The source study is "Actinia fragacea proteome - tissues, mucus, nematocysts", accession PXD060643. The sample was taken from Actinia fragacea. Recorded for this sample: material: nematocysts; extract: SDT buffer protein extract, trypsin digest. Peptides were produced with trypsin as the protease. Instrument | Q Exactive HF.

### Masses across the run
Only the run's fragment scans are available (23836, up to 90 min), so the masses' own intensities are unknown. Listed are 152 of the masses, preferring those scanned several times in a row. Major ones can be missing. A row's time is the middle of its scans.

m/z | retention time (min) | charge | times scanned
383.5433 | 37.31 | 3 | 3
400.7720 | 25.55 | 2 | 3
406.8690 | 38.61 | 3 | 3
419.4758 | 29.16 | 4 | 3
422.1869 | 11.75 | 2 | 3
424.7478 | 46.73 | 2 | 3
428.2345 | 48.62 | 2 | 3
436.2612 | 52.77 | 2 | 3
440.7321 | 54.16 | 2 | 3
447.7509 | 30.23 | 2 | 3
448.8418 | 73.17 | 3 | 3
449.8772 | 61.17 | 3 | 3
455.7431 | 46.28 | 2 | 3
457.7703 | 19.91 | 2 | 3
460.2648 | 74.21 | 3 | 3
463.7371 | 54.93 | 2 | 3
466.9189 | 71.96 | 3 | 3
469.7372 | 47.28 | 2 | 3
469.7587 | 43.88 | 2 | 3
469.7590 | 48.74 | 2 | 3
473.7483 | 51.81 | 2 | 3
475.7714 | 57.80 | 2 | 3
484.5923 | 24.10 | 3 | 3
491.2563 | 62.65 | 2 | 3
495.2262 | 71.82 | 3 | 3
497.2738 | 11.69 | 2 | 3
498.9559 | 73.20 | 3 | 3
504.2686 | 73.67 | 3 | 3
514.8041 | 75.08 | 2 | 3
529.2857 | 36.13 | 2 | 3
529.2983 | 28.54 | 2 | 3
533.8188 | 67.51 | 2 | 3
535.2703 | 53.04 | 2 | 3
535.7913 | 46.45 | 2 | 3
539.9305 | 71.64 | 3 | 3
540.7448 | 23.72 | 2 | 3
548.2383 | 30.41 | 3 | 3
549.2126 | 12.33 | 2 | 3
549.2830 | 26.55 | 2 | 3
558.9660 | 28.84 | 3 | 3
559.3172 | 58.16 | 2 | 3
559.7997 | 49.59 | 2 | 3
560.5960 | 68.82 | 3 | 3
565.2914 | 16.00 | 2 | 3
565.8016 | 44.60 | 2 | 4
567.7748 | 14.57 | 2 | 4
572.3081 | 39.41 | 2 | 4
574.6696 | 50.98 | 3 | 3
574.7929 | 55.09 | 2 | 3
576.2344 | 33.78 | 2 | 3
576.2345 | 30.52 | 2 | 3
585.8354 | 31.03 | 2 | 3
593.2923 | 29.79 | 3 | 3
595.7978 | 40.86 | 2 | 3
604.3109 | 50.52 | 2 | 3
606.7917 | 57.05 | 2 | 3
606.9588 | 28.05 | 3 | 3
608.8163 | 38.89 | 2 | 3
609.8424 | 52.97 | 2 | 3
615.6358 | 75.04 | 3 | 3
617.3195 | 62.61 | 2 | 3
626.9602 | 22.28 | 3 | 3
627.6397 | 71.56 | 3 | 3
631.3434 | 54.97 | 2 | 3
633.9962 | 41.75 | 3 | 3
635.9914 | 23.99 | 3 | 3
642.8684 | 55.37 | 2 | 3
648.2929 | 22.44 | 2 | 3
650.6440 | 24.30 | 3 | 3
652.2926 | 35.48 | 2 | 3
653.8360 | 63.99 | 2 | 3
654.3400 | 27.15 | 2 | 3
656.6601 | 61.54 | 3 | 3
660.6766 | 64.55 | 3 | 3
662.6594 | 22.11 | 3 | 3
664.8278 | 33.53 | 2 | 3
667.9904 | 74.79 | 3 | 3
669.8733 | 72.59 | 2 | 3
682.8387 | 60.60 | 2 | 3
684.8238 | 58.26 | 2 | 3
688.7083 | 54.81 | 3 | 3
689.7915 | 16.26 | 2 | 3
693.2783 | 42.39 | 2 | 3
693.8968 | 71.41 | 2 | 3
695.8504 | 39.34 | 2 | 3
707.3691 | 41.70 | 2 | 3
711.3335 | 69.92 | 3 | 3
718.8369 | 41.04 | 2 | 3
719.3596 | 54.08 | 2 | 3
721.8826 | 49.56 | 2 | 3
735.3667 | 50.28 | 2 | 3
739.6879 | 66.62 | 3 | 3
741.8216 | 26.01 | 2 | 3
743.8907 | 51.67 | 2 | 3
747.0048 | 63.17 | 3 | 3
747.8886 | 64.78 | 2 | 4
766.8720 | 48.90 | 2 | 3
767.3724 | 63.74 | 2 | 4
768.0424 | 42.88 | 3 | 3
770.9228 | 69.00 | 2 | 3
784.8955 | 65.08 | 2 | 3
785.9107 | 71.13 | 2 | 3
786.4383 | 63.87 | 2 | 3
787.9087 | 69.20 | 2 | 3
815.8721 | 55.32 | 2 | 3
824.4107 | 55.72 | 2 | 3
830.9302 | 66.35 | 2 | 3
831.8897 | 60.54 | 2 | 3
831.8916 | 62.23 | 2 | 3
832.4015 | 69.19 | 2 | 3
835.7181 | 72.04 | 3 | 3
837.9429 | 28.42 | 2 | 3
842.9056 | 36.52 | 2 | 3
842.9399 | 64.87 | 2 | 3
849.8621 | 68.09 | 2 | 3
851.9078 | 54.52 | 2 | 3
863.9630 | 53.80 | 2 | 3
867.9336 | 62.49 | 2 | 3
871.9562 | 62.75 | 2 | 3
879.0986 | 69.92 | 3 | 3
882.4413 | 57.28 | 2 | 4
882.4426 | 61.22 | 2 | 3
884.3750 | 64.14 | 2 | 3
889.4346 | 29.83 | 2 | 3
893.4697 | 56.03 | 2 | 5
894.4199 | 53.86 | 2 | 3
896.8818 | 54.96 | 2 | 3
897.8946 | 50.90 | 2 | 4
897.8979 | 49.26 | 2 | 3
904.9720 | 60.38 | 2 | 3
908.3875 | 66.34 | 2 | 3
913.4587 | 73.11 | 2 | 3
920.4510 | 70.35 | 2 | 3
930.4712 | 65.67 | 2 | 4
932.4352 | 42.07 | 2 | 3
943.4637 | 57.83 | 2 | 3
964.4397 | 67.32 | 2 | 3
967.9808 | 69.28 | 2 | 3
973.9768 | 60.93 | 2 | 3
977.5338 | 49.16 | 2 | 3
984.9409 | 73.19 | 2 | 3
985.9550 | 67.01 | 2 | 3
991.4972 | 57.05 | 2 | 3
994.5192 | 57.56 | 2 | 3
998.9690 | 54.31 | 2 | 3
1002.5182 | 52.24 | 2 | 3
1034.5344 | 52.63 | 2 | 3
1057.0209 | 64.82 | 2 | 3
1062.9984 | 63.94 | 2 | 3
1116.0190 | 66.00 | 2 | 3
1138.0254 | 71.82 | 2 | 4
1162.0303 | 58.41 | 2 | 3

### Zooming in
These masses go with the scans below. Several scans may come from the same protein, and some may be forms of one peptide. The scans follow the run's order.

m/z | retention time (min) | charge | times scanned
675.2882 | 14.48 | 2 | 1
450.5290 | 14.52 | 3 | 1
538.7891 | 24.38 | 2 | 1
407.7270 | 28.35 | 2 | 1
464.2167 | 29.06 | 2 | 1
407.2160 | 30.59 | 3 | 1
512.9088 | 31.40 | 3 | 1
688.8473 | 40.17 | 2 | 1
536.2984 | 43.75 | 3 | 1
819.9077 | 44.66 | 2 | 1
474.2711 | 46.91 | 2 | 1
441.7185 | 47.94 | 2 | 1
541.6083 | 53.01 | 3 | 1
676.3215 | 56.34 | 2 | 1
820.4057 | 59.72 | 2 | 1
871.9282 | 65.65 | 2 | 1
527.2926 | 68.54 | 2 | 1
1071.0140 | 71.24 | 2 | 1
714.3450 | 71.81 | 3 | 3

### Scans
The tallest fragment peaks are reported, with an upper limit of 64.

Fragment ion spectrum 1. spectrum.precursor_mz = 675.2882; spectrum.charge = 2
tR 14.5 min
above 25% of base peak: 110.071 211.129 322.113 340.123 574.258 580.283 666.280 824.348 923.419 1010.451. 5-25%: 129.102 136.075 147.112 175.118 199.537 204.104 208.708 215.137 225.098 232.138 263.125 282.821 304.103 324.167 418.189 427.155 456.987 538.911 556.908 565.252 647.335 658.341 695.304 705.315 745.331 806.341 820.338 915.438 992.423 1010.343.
Fragment ions: y9 (1010.451), Imm-H (110.071), y7 (824.348), y8 (923.419), y10²⁺ (574.258), precursor-H2O²⁺ (666.280), y5 (580.283), b3 (340.123), b3-H2O (322.113), y6 (695.304), b4 (427.155), y10-H2O²⁺ (565.252), internal-SH (225.098), y1 (175.118), y7-H2O (806.341), y2 (232.138), internal-HSV (324.167), Imm-Y (136.075)
Hits:
#1 DSHSVEDYQGGR	near certain, 99%
From: protein disulfide-isomerase (LOC116298807, A0A6P8I3T1, Actinia tenebrosa)

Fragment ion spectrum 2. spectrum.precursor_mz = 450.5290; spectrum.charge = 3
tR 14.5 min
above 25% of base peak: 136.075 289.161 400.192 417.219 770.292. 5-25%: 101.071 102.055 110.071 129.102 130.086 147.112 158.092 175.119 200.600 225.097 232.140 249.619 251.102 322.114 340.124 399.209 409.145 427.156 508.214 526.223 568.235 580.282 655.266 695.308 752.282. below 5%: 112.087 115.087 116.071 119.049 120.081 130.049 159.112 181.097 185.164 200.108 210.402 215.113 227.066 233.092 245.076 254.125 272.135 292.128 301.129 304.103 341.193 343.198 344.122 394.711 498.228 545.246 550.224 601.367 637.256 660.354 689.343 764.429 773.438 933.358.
The same neutral mass as scan 1, at another charge and at about the same time. Recurring here: that scan's b3, b4, y1, y2, y5 and y6.
Fragment ions: Imm-Y (136.075), y3 (289.161), y4 (417.219), b7 (770.292), y4-NH3 (400.192), Imm-H (110.071), b5-H2O (508.214), y1 (175.119), b4 (427.156), b6 (655.266), y1-NH3 (158.092), b3 (340.124), Imm-Q (101.071), b4-H2O (409.145), Imm-E (102.055), y5 (580.282), b5 (526.223), b7-H2O (752.282), b3-H2O (322.114), internal-SH (225.097), y6 (695.308), y4-H2O (399.209), y2 (232.140), y4-NH3²⁺ (200.600), y3-NH3 (272.135), Imm-R-NH3 (112.087), internal-ED-H2O (227.066), b6-H2O (637.256), a5 (498.228), y2-NH3 (215.113), b8 (933.358), internal-YQ (292.128), internal-ED (245.076)
Hits:
#1 DSHSVEDYQGGR	near certain, 99%
From: protein disulfide-isomerase (LOC116298807, A0A6P8I3T1, Actinia tenebrosa)

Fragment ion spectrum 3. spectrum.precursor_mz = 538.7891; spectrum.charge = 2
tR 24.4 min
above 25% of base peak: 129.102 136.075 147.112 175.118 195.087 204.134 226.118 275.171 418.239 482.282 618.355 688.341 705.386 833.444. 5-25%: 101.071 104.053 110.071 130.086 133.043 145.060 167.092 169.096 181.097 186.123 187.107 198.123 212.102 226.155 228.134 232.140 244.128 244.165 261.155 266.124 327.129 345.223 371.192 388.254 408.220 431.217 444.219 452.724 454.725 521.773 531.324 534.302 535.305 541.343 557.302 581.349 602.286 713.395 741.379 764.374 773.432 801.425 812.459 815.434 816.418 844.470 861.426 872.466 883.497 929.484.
Fragment ions: y7 (705.386), y8 (833.444), b3-H2O (226.118), y4 (418.239), y1 (175.118), y6 (618.355), y8-NH3 (816.418), y8-H2O²⁺ (408.220), Imm-Q (101.071), y5 (531.324), y8-H2O (815.434), b3 (244.128), b2 (145.060)
Hits:
#1 GSVQSSLGSVR	near certain, 99%
From: Polycystic kidney disease 2-like 1 protein isoform X1 (LOC116307689, A0A6P8J2P7, Actinia tenebrosa)

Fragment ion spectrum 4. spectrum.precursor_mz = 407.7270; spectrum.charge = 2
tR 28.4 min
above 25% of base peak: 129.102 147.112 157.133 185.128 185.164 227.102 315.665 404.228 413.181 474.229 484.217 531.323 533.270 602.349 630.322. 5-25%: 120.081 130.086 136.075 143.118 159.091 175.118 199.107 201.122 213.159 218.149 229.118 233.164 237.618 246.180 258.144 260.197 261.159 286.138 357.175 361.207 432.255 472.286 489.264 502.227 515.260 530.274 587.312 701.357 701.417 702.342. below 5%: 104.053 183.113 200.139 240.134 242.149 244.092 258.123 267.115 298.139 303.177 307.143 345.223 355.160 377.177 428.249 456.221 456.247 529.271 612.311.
Fragment ions: y5²⁺ (315.665), y5 (630.322), a2 (157.133), y1 (147.112), y3 (404.228), internal-PE (227.102), b2 (185.128), internal-PEW (413.181), y1-H2O (129.102), y4 (533.270), internal-APEW (484.217), y1-NH3 (130.086), internal-PE-CO (199.107), y2 (218.149), Imm-W (159.091), y6 (701.357), y4-H2O (515.260), y2-NH3 (201.122), internal-WA (258.123), internal-APE (298.139), y5-H2O (612.311), y2-H2O (200.139)
Hits:
#1 LAPEWAK	near certain, 99%
From: protein disulfide-isomerase (LOC116298807, A0A6P8I3T1, Actinia tenebrosa)

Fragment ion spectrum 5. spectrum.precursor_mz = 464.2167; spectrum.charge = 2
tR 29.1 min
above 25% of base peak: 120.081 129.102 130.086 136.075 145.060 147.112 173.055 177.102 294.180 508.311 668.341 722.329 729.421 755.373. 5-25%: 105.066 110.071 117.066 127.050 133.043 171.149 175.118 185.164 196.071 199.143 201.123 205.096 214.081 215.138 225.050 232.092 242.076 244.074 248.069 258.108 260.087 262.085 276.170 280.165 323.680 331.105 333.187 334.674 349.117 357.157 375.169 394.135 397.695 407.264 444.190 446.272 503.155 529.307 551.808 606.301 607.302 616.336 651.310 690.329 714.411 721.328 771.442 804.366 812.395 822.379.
Fragment ions: y2 (294.180), y1 (147.112), Imm-F (120.081), y1-H2O (129.102), y5 (668.341), a2 (145.060), y1-NH3 (130.086), b2 (173.055), y4 (508.311), y6 (755.373), Imm-C(cam) (133.043), y3 (407.264), y2-H2O (276.170), y7-H2O²⁺ (397.695), b3 (260.087), internal-C[+57.0215]TI-H2O (357.157), internal-SC[+57.0215]T (349.117), internal-C[+57.0215]TI (375.169), internal-SC[+57.0215] (248.069), a3 (232.092), y7 (812.395), internal-C[+57.0215]T (262.085), internal-C[+57.0215]T-H2O (244.074), y5²⁺ (334.674), internal-TI (215.138), internal-SC[+57.0215]T-H2O (331.105), b3-H2O (242.076), y5-NH3 (651.310), b5-H2O (503.155)
Hits:
#1 DGSC[+57.0215]TIFK	near certain, 99%
From: Uncharacterized protein LOC116294071 isoform X2 (LOC116294071, A0A6P8HQS9, Actinia tenebrosa)

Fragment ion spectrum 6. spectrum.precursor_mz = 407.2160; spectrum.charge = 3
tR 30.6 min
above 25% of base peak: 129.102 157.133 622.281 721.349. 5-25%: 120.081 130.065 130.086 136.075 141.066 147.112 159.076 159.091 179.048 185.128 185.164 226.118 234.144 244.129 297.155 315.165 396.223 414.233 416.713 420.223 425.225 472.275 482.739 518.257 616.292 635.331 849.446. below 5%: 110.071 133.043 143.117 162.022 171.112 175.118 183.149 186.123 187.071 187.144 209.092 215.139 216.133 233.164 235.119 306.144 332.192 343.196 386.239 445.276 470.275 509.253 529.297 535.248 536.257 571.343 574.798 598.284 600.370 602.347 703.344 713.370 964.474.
Fragment ions: a2 (157.133), y1-H2O (129.102), y6 (721.349), y5 (622.281), y1 (147.112), y9²⁺ (518.257), y2 (234.144), b2 (185.128), y3 (420.223), y7²⁺ (425.225), y1-NH3 (130.086), Imm-W (159.091), internal-ADKV (414.233), y8²⁺ (482.739), internal-DK (244.129), y7 (849.446), internal-AD-CO (159.076), y7-NH3²⁺ (416.713), internal-ADK (315.165), y4 (535.248), y2-H2O (216.133), y8 (964.474), y6-H2O (703.344), internal-AD (187.071), b7²⁺ (343.196), y9-H2O²⁺ (509.253), y10²⁺ (574.798)
Hits:
#1 AIADKVSDWSK	near certain, 99%
From: Triosephosphate isomerase (LOC116304410, A0A6P8IS64, Actinia tenebrosa)

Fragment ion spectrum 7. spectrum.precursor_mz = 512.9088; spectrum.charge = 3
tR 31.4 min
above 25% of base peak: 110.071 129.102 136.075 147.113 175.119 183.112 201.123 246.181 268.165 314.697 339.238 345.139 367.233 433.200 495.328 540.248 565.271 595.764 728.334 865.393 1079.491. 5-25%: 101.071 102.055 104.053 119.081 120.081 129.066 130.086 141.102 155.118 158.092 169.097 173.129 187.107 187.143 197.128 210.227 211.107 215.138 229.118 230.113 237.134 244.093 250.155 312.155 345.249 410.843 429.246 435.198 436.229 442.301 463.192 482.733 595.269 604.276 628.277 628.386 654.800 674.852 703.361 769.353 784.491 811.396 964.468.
Fragment ions: y5 (728.334), a2 (201.123), y6²⁺ (433.200), Imm-Y (136.075), y6 (865.393), Imm-H (110.071), y9-NH3²⁺ (595.764), internal-TQD (345.139), y4 (565.271), y8²⁺ (540.248), y8 (1079.491), y1 (175.119), y10²⁺ (654.800), Imm-F (120.081), a1 (102.055), y7²⁺ (482.733), internal-TQ (230.113), Imm-Q (101.071), y9-H2O²⁺ (595.269), b2-H2O (211.107), y3 (436.229), internal-VH (237.134), b3-H2O (312.155), y9²⁺ (604.276), y7 (964.468), internal-QD (244.093), b2 (229.118), y1-NH3 (158.092)
Hits:
#1 EVTQDVHYENFR	near certain, 99%
From: Septin (LOC116289656, A0A6P8HII8, Actinia tenebrosa)

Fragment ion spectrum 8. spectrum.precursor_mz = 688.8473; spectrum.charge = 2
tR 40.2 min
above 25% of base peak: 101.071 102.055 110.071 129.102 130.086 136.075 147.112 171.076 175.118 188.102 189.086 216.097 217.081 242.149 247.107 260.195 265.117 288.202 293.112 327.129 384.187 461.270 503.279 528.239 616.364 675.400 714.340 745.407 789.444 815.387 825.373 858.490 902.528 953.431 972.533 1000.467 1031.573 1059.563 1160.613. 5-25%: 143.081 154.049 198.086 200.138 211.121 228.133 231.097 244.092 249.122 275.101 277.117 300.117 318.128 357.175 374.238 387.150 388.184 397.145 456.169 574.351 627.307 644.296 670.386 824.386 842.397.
Fragment ions: -
Hits: no confident match
Seems to contain ions of: EYLQQSVGSHDL [z=2] - b2 (293.112), y3 (384.187), y5 (528.239), y6 (627.307), y7 (714.340), y8 (842.397)

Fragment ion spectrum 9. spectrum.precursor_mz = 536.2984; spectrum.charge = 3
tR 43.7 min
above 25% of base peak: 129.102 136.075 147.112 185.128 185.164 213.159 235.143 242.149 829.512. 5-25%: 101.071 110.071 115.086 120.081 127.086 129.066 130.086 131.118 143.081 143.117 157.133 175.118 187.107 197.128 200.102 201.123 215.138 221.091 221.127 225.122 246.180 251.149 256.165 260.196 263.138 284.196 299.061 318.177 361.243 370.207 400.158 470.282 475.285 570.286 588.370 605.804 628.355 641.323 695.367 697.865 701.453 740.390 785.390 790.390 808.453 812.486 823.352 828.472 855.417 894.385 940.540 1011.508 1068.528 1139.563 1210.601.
Fragment ions: a2 (185.164), b2 (213.159), y1-H2O (129.102), y1 (147.112), y11²⁺ (570.286), y10 (1068.528), internal-LAA (256.165), y12²⁺ (605.804), y13²⁺ (641.323), y1-NH3 (130.086), y7 (855.417), Imm-H (110.071), y11 (1139.563), y6 (740.390), y2 (246.180), y14²⁺ (697.865), y12 (1210.601), internal-AAG (200.102), internal-VLA (284.196), y9 (1011.508)
Hits:
#1 IVLAAAGGVDHDELVK	near certain, 99%
From: Mitochondrial-processing peptidase subunit beta (LOC116305449, A0A6P8IZ41, Actinia tenebrosa)

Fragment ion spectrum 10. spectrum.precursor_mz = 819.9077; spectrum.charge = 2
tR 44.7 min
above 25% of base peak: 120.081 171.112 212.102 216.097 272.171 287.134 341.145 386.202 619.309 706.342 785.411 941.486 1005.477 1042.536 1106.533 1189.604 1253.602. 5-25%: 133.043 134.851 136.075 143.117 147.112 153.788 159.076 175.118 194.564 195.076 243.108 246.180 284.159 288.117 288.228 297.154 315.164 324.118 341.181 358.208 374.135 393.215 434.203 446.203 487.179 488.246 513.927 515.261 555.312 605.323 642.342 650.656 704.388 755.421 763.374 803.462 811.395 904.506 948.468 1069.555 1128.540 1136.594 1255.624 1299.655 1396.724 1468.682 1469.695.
Fragment ions: y5 (619.309), y6 (706.342), y10 (1106.533), y11 (1253.602), internal-ASGA (287.134), Imm-F (120.081), internal-ASG (216.097), y10-CH4SO (1042.536), b2 (171.112), y9-CH4SO (941.486), y11-CH4SO (1189.604), b5 (386.202), y6-CH4SO (642.342), y7-CH4SO (755.421), y8 (948.468), internal-PEM[+15.9949] (374.135), b6-H2O (515.261), a2 (143.117), a5 (358.208), y2 (246.180), y5-CH4SO (555.312), y3 (393.215), b4 (315.164), y14 M+1 (1469.695), b4-H2O (297.154), precursor-NH3²⁺ (811.395), internal-TGE (288.117), y1 (147.112), y14 (1468.682), internal-AS (159.076)
Hits:
#1 VASGAFTGEISPEM[+15.9949]VK	near certain, 99%
From: Triosephosphate isomerase (LOC116304410, A0A6P8IS64, Actinia tenebrosa)

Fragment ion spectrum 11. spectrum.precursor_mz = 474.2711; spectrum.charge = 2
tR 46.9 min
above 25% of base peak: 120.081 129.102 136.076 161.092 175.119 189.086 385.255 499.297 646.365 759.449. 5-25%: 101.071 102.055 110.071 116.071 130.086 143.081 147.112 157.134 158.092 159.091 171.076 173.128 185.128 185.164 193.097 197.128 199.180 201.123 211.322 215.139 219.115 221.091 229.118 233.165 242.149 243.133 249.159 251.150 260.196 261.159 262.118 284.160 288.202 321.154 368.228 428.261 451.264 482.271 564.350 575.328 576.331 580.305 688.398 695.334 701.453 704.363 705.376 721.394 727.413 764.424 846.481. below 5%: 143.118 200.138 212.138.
Fragment ions: y5 (646.365), y4 (499.297), y6 (759.449), Imm-F (120.081), y1 (175.119), y3 (385.255), a2 (161.092), b2 (189.086), b3-H2O (284.160), y7 (846.481), internal-LF-CO (233.165), internal-SL (201.123), internal-SL-CO (173.128), b2-H2O (171.076), internal-LF (261.159), y3-NH3 (368.228), y4-NH3 (482.271), internal-FN (262.118), y2 (288.202), y1-NH3 (158.092)
Hits:
#1 TSLFNPIR	near certain, 99%
From: Spermatogenesis-associated protein 6-like (LOC116297341, A0A6P8I8K9, Actinia tenebrosa)

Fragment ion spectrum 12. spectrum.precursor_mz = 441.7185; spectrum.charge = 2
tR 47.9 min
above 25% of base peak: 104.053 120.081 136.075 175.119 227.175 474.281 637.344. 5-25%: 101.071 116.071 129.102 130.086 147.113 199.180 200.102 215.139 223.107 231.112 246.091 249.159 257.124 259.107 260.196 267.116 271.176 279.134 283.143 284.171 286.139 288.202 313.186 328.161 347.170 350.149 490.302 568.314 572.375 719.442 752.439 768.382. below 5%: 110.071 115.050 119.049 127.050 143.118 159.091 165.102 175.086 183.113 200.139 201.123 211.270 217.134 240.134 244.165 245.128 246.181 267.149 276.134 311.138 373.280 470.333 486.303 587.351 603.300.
Fragment ions: Imm-Y (136.075), Imm-M (104.053), y4 (637.344), y3 (474.281), y1 (175.119), y2 (288.202), y2-NH3 (271.176), y5 (768.382), internal-YW (350.149), b3 (246.091), b2 (115.050), Imm-W (159.091)
Hits:
#1 GGMYWLR	very likely, 90%
From: Mitochondrial-processing peptidase subunit beta (LOC116305449, A0A6P8IZ41, Actinia tenebrosa)

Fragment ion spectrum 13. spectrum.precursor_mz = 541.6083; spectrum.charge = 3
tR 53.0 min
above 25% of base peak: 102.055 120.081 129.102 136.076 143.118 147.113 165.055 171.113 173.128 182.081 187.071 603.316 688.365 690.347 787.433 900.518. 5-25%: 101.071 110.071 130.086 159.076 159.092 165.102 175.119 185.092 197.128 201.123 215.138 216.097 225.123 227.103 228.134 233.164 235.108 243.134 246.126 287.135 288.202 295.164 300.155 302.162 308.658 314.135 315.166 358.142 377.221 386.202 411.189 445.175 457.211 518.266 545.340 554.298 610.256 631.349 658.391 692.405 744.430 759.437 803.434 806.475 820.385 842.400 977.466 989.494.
Relative to scan 10, the neutral mass is about 16.00 Da lighter. The peaks in common include that scan's b2, b4, b5 and y1. Moved by the same mass: that scan's y3 to 377.221, y5 to 603.316, y6 to 690.347.
Fragment ions: Imm-F (120.081), y6 (690.347), y5 (603.316), a2 (143.118), b2 (171.113), Imm-E (102.055), y1 (147.113), y1-H2O (129.102), y7 (803.434), internal-PEM (358.142), internal-ASG (216.097), y9 (989.494), y5²⁺ (302.162), internal-GEI (300.155), y1-NH3 (130.086), internal-SPE (314.135), b9 (820.385), internal-ASGA (287.135), y3 (377.221), b4 (315.166), internal-PEMV (457.211), b5 (386.202), internal-SPEM (445.175)
Hits:
#1 VASGAFTGEISPEMVK	near certain, 99%
From: Triosephosphate isomerase (LOC116304410, A0A6P8IS64, Actinia tenebrosa)

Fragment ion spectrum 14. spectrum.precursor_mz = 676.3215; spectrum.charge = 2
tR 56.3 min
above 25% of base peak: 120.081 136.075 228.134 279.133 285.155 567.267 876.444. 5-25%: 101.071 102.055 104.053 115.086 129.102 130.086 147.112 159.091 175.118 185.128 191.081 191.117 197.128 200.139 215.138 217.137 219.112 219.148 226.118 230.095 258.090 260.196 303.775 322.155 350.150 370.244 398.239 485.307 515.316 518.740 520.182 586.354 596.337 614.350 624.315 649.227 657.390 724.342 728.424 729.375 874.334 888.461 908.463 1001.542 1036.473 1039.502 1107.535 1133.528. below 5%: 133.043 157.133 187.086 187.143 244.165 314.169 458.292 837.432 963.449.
Fragment ions: y9²⁺ (567.267), Imm-F (120.081), y7 (876.444), y4 (485.307), y9 (1133.528), a2 (191.117), y1 (147.112), y8 (1036.473), y1-H2O (129.102), y3-H2O (370.244), internal-PC[+57.0215]FDE (649.227), y5 (614.350), Imm-Q (101.071), y5-H2O (596.337), y2 (260.196), Imm-E (102.055), internal-PC[+57.0215]FD (520.182), y1-NH3 (130.086), b2 (219.112), y6 (729.375), y8²⁺ (518.740), Imm-C(cam) (133.043)
Hits:
#1 AFPC[+57.0215]FDEPQLK	near certain, 99%
From: Aminopeptidase (LOC116295370, A0A6P8I2F1, Actinia tenebrosa)

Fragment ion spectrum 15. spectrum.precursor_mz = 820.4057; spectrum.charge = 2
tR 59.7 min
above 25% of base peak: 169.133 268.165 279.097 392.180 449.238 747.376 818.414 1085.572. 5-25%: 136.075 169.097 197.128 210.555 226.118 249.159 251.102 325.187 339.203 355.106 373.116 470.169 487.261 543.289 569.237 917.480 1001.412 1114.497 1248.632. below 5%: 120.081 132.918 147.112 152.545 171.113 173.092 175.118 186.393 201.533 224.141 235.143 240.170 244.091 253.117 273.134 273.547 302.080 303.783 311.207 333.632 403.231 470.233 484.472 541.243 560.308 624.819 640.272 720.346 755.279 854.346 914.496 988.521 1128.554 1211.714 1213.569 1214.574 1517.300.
Fragment ions: y11 (1085.572), b2 (279.097), internal-PAV (268.165), y7 (747.376), b3 (392.180), y8 (818.414), a2 (251.102), Imm-Y (136.075), y11²⁺ (543.289), internal-PA (169.097), y5 (487.261), internal-PAVA (339.203), y9 (917.480), y12 (1248.632), y10 (988.521), y1 (175.118), y12²⁺ (624.819), y5-NH3 (470.233), internal-AV (171.113)
Hits:
#1 DYLYPAVAPYPGTGR	near certain, 99%
From: Spermatogenesis-associated protein 6-like (LOC116297341, A0A6P8I8K9, Actinia tenebrosa)

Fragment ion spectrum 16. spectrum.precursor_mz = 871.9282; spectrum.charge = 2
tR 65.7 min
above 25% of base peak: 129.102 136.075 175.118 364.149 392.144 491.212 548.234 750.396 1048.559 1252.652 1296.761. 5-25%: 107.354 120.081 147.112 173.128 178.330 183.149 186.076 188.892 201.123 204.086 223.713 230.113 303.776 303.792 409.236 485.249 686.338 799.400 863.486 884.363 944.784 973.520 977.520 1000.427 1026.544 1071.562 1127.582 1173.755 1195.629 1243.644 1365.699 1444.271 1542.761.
Fragment ions: Imm-Y (136.075), y11 (1252.652), y6 (750.396), b3 (392.144), a3 (364.149), b4 (491.212), b5 (548.234), y1 (175.118), y9 (1048.559), y10 (1195.629), y7 (863.486), y8 (977.520), Imm-F (120.081)
Hits:
#1 [+42.0106]-ADYVGFANLPNQVHR	very likely, 90%
From: Septin (LOC116289656, A0A6P8HII8, Actinia tenebrosa)

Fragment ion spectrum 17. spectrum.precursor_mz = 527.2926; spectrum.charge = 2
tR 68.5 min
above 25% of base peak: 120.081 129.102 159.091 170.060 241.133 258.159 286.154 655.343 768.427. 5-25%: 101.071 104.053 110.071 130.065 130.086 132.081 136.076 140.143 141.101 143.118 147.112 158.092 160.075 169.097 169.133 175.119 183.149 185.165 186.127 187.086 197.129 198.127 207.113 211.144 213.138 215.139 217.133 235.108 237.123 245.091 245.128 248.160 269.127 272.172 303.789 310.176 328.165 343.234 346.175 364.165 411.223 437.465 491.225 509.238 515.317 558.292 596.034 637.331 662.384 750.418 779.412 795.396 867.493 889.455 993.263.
Fragment ions: a2 (258.159), y5 (655.343), y6 (768.427), b2 (286.154), Imm-W (159.091), Imm-F (120.081), y1-H2O (129.102), y1 (147.112), internal-PFT (346.175), y3 (411.223), Imm-Y (136.076), internal-PF (245.128), y7 (867.493), y2 (310.176), internal-IP-CO (183.149), internal-PF-CO (217.133), y1-NH3 (130.086), y5-H2O (637.331), internal-PFT-H2O (328.165), y4 (558.292), internal-PFTY (509.238), y6-H2O (750.418), internal-IP (211.144), b7-H2O (889.455)
Hits:
#1 WVIPFTYK	near certain, 99%
From: Aminopeptidase (LOC116295370, A0A6P8I2F1, Actinia tenebrosa)

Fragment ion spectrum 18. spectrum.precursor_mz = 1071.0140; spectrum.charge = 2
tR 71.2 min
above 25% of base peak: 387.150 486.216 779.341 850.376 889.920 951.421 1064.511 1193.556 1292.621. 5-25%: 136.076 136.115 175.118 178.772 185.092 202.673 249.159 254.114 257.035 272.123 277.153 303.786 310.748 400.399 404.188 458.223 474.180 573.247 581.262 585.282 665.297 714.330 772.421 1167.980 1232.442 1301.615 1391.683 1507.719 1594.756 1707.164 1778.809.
Fragment ions: y10 (1193.556), y11 (1292.621), y8 (951.421), y9 (1064.511), y7 (850.376), internal-PSSD (387.150), internal-PSSDV (486.216), y6 (779.341), a2 (249.159), b2 (277.153), y1 (175.118), y5 (665.297), internal-PSSDVV (585.282), internal-SPS-H2O (254.114), y12 (1391.683), y3 (404.188), internal-SPS (272.123), Imm-Y (136.076), internal-SP (185.092)
Hits:
#1 LYSPSSDVVELTANNFNDR	near certain, 99%
From: protein disulfide-isomerase (LOC116298807, A0A6P8I3T1, Actinia tenebrosa)

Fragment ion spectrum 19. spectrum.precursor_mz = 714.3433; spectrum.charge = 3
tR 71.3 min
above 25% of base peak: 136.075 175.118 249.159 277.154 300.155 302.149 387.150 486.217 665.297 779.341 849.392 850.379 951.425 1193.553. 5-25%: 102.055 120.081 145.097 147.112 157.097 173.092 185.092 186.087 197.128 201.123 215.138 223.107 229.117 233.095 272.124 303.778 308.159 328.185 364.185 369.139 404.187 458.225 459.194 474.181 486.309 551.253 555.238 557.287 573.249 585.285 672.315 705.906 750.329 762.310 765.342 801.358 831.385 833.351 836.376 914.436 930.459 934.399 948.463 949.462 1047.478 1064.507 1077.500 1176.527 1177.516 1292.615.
The same neutral mass as scan 18, in a different charge state and at about the same time. Recurring here: that scan's y3, y5, y6, y7, y8, y9, y10 and y11.
Fragment ions: a2 (249.159), y7 (850.379), y8 (951.425), y6 (779.341), Imm-Y (136.075), y10 (1193.553), b2 (277.154), y1 (175.118), y5 (665.297), b8 (849.392), internal-PSSDV (486.217), internal-PSSD (387.150), y9 (1064.507), b3 (364.185), internal-SP (185.092), y4 (551.253), b10 (1077.500), Imm-E (102.055), y8-NH3 (934.399), internal-VE (229.117), Imm-F (120.081), y3 (404.187), y10-NH3 (1176.527), internal-LT-H2O (197.128), y9-NH3 (1047.478), y11 (1292.615), internal-SPS (272.124), internal-PSSDVV (585.285), y6-NH3 (762.310), y7-NH3 (833.351), internal-TA (173.092), internal-TA-CO (145.097), b8-H2O (831.385), internal-LT (215.138), b9-H2O (930.459), internal-AN (186.087), b7 (750.329), b9 M+1 (949.462), internal-VVE (328.185), internal-SP-CO (157.097), b9 (948.463), internal-VE-CO (201.123)
Hits:
#1 LYSPSSDVVELTANNFNDR	near certain, 99%
From: protein disulfide-isomerase (LOC116298807, A0A6P8I3T1, Actinia tenebrosa)

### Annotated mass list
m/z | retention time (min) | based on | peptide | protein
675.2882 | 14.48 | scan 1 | DSHSVEDYQGGR | protein disulfide-isomerase (A0A6P8I3T1)
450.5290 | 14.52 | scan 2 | DSHSVEDYQGGR | protein disulfide-isomerase (A0A6P8I3T1)
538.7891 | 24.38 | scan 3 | GSVQSSLGSVR | Polycystic kidney disease 2-like 1 protein isoform X1 (A0A6P8J2P7)
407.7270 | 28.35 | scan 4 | LAPEWAK | protein disulfide-isomerase (A0A6P8I3T1)
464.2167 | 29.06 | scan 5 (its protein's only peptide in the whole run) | DGSC[+57.0215]TIFK | Uncharacterized protein LOC116294071 isoform X2 (A0A6P8HQS9) (rests on one peptide)
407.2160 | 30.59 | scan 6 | AIADKVSDWSK | Triosephosphate isomerase (A0A6P8IS64)
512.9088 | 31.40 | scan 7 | EVTQDVHYENFR | Septin (A0A6P8HII8)
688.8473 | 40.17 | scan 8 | not assigned | -
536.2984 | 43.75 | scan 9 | IVLAAAGGVDHDELVK | Mitochondrial-processing peptidase subunit beta (A0A6P8IZ41)
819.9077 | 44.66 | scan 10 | VASGAFTGEISPEM[+15.9949]VK | Triosephosphate isomerase (A0A6P8IS64)
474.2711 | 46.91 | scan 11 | TSLFNPIR | Spermatogenesis-associated protein 6-like (A0A6P8I8K9)
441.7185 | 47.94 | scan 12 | GGMYWLR | Mitochondrial-processing peptidase subunit beta (A0A6P8IZ41)
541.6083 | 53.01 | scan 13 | VASGAFTGEISPEMVK | Triosephosphate isomerase (A0A6P8IS64)
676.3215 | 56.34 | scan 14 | AFPC[+57.0215]FDEPQLK | Aminopeptidase (A0A6P8I2F1)
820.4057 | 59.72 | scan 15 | DYLYPAVAPYPGTGR | Spermatogenesis-associated protein 6-like (A0A6P8I8K9)
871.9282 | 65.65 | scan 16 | [+42.0106]-ADYVGFANLPNQVHR | Septin (A0A6P8HII8)
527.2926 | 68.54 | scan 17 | WVIPFTYK | Aminopeptidase (A0A6P8I2F1)
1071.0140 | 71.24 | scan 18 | LYSPSSDVVELTANNFNDR | protein disulfide-isomerase (A0A6P8I3T1)
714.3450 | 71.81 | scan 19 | LYSPSSDVVELTANNFNDR | protein disulfide-isomerase (A0A6P8I3T1)

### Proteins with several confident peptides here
- Scans 1, 2, 4, 18 and 19: 3 peptides of protein disulfide-isomerase (LOC116298807, A0A6P8I3T1, Actinia tenebrosa). These scans cover residues 19-37, 193-199 and 242-253 of its 439 residues.
- Scans 6, 10 and 13: 2 peptides of Triosephosphate isomerase (LOC116304410, A0A6P8IS64, Actinia tenebrosa). These scans cover residues 68-83 and 148-158 of its 247 residues.
- Scans 7 and 16: 2 peptides of Septin (LOC116289656, A0A6P8HII8, Actinia tenebrosa). These scans cover residues 18-32 and 292-303 of its 364 residues.
- Scans 9 and 12: 2 peptides of Mitochondrial-processing peptidase subunit beta (LOC116305449, A0A6P8IZ41, Actinia tenebrosa). These scans cover residues 236-251 and 478-484 of its 485 residues.
- Scans 11 and 15: 2 peptides of Spermatogenesis-associated protein 6-like (LOC116297341, A0A6P8I8K9, Actinia tenebrosa). These scans cover residues 108-122 and 129-136 of its 240 residues.
- Scans 14 and 17: 2 peptides of Aminopeptidase (LOC116295370, A0A6P8I2F1, Actinia tenebrosa). These scans cover residues 237-247 and 575-582 of its 912 residues.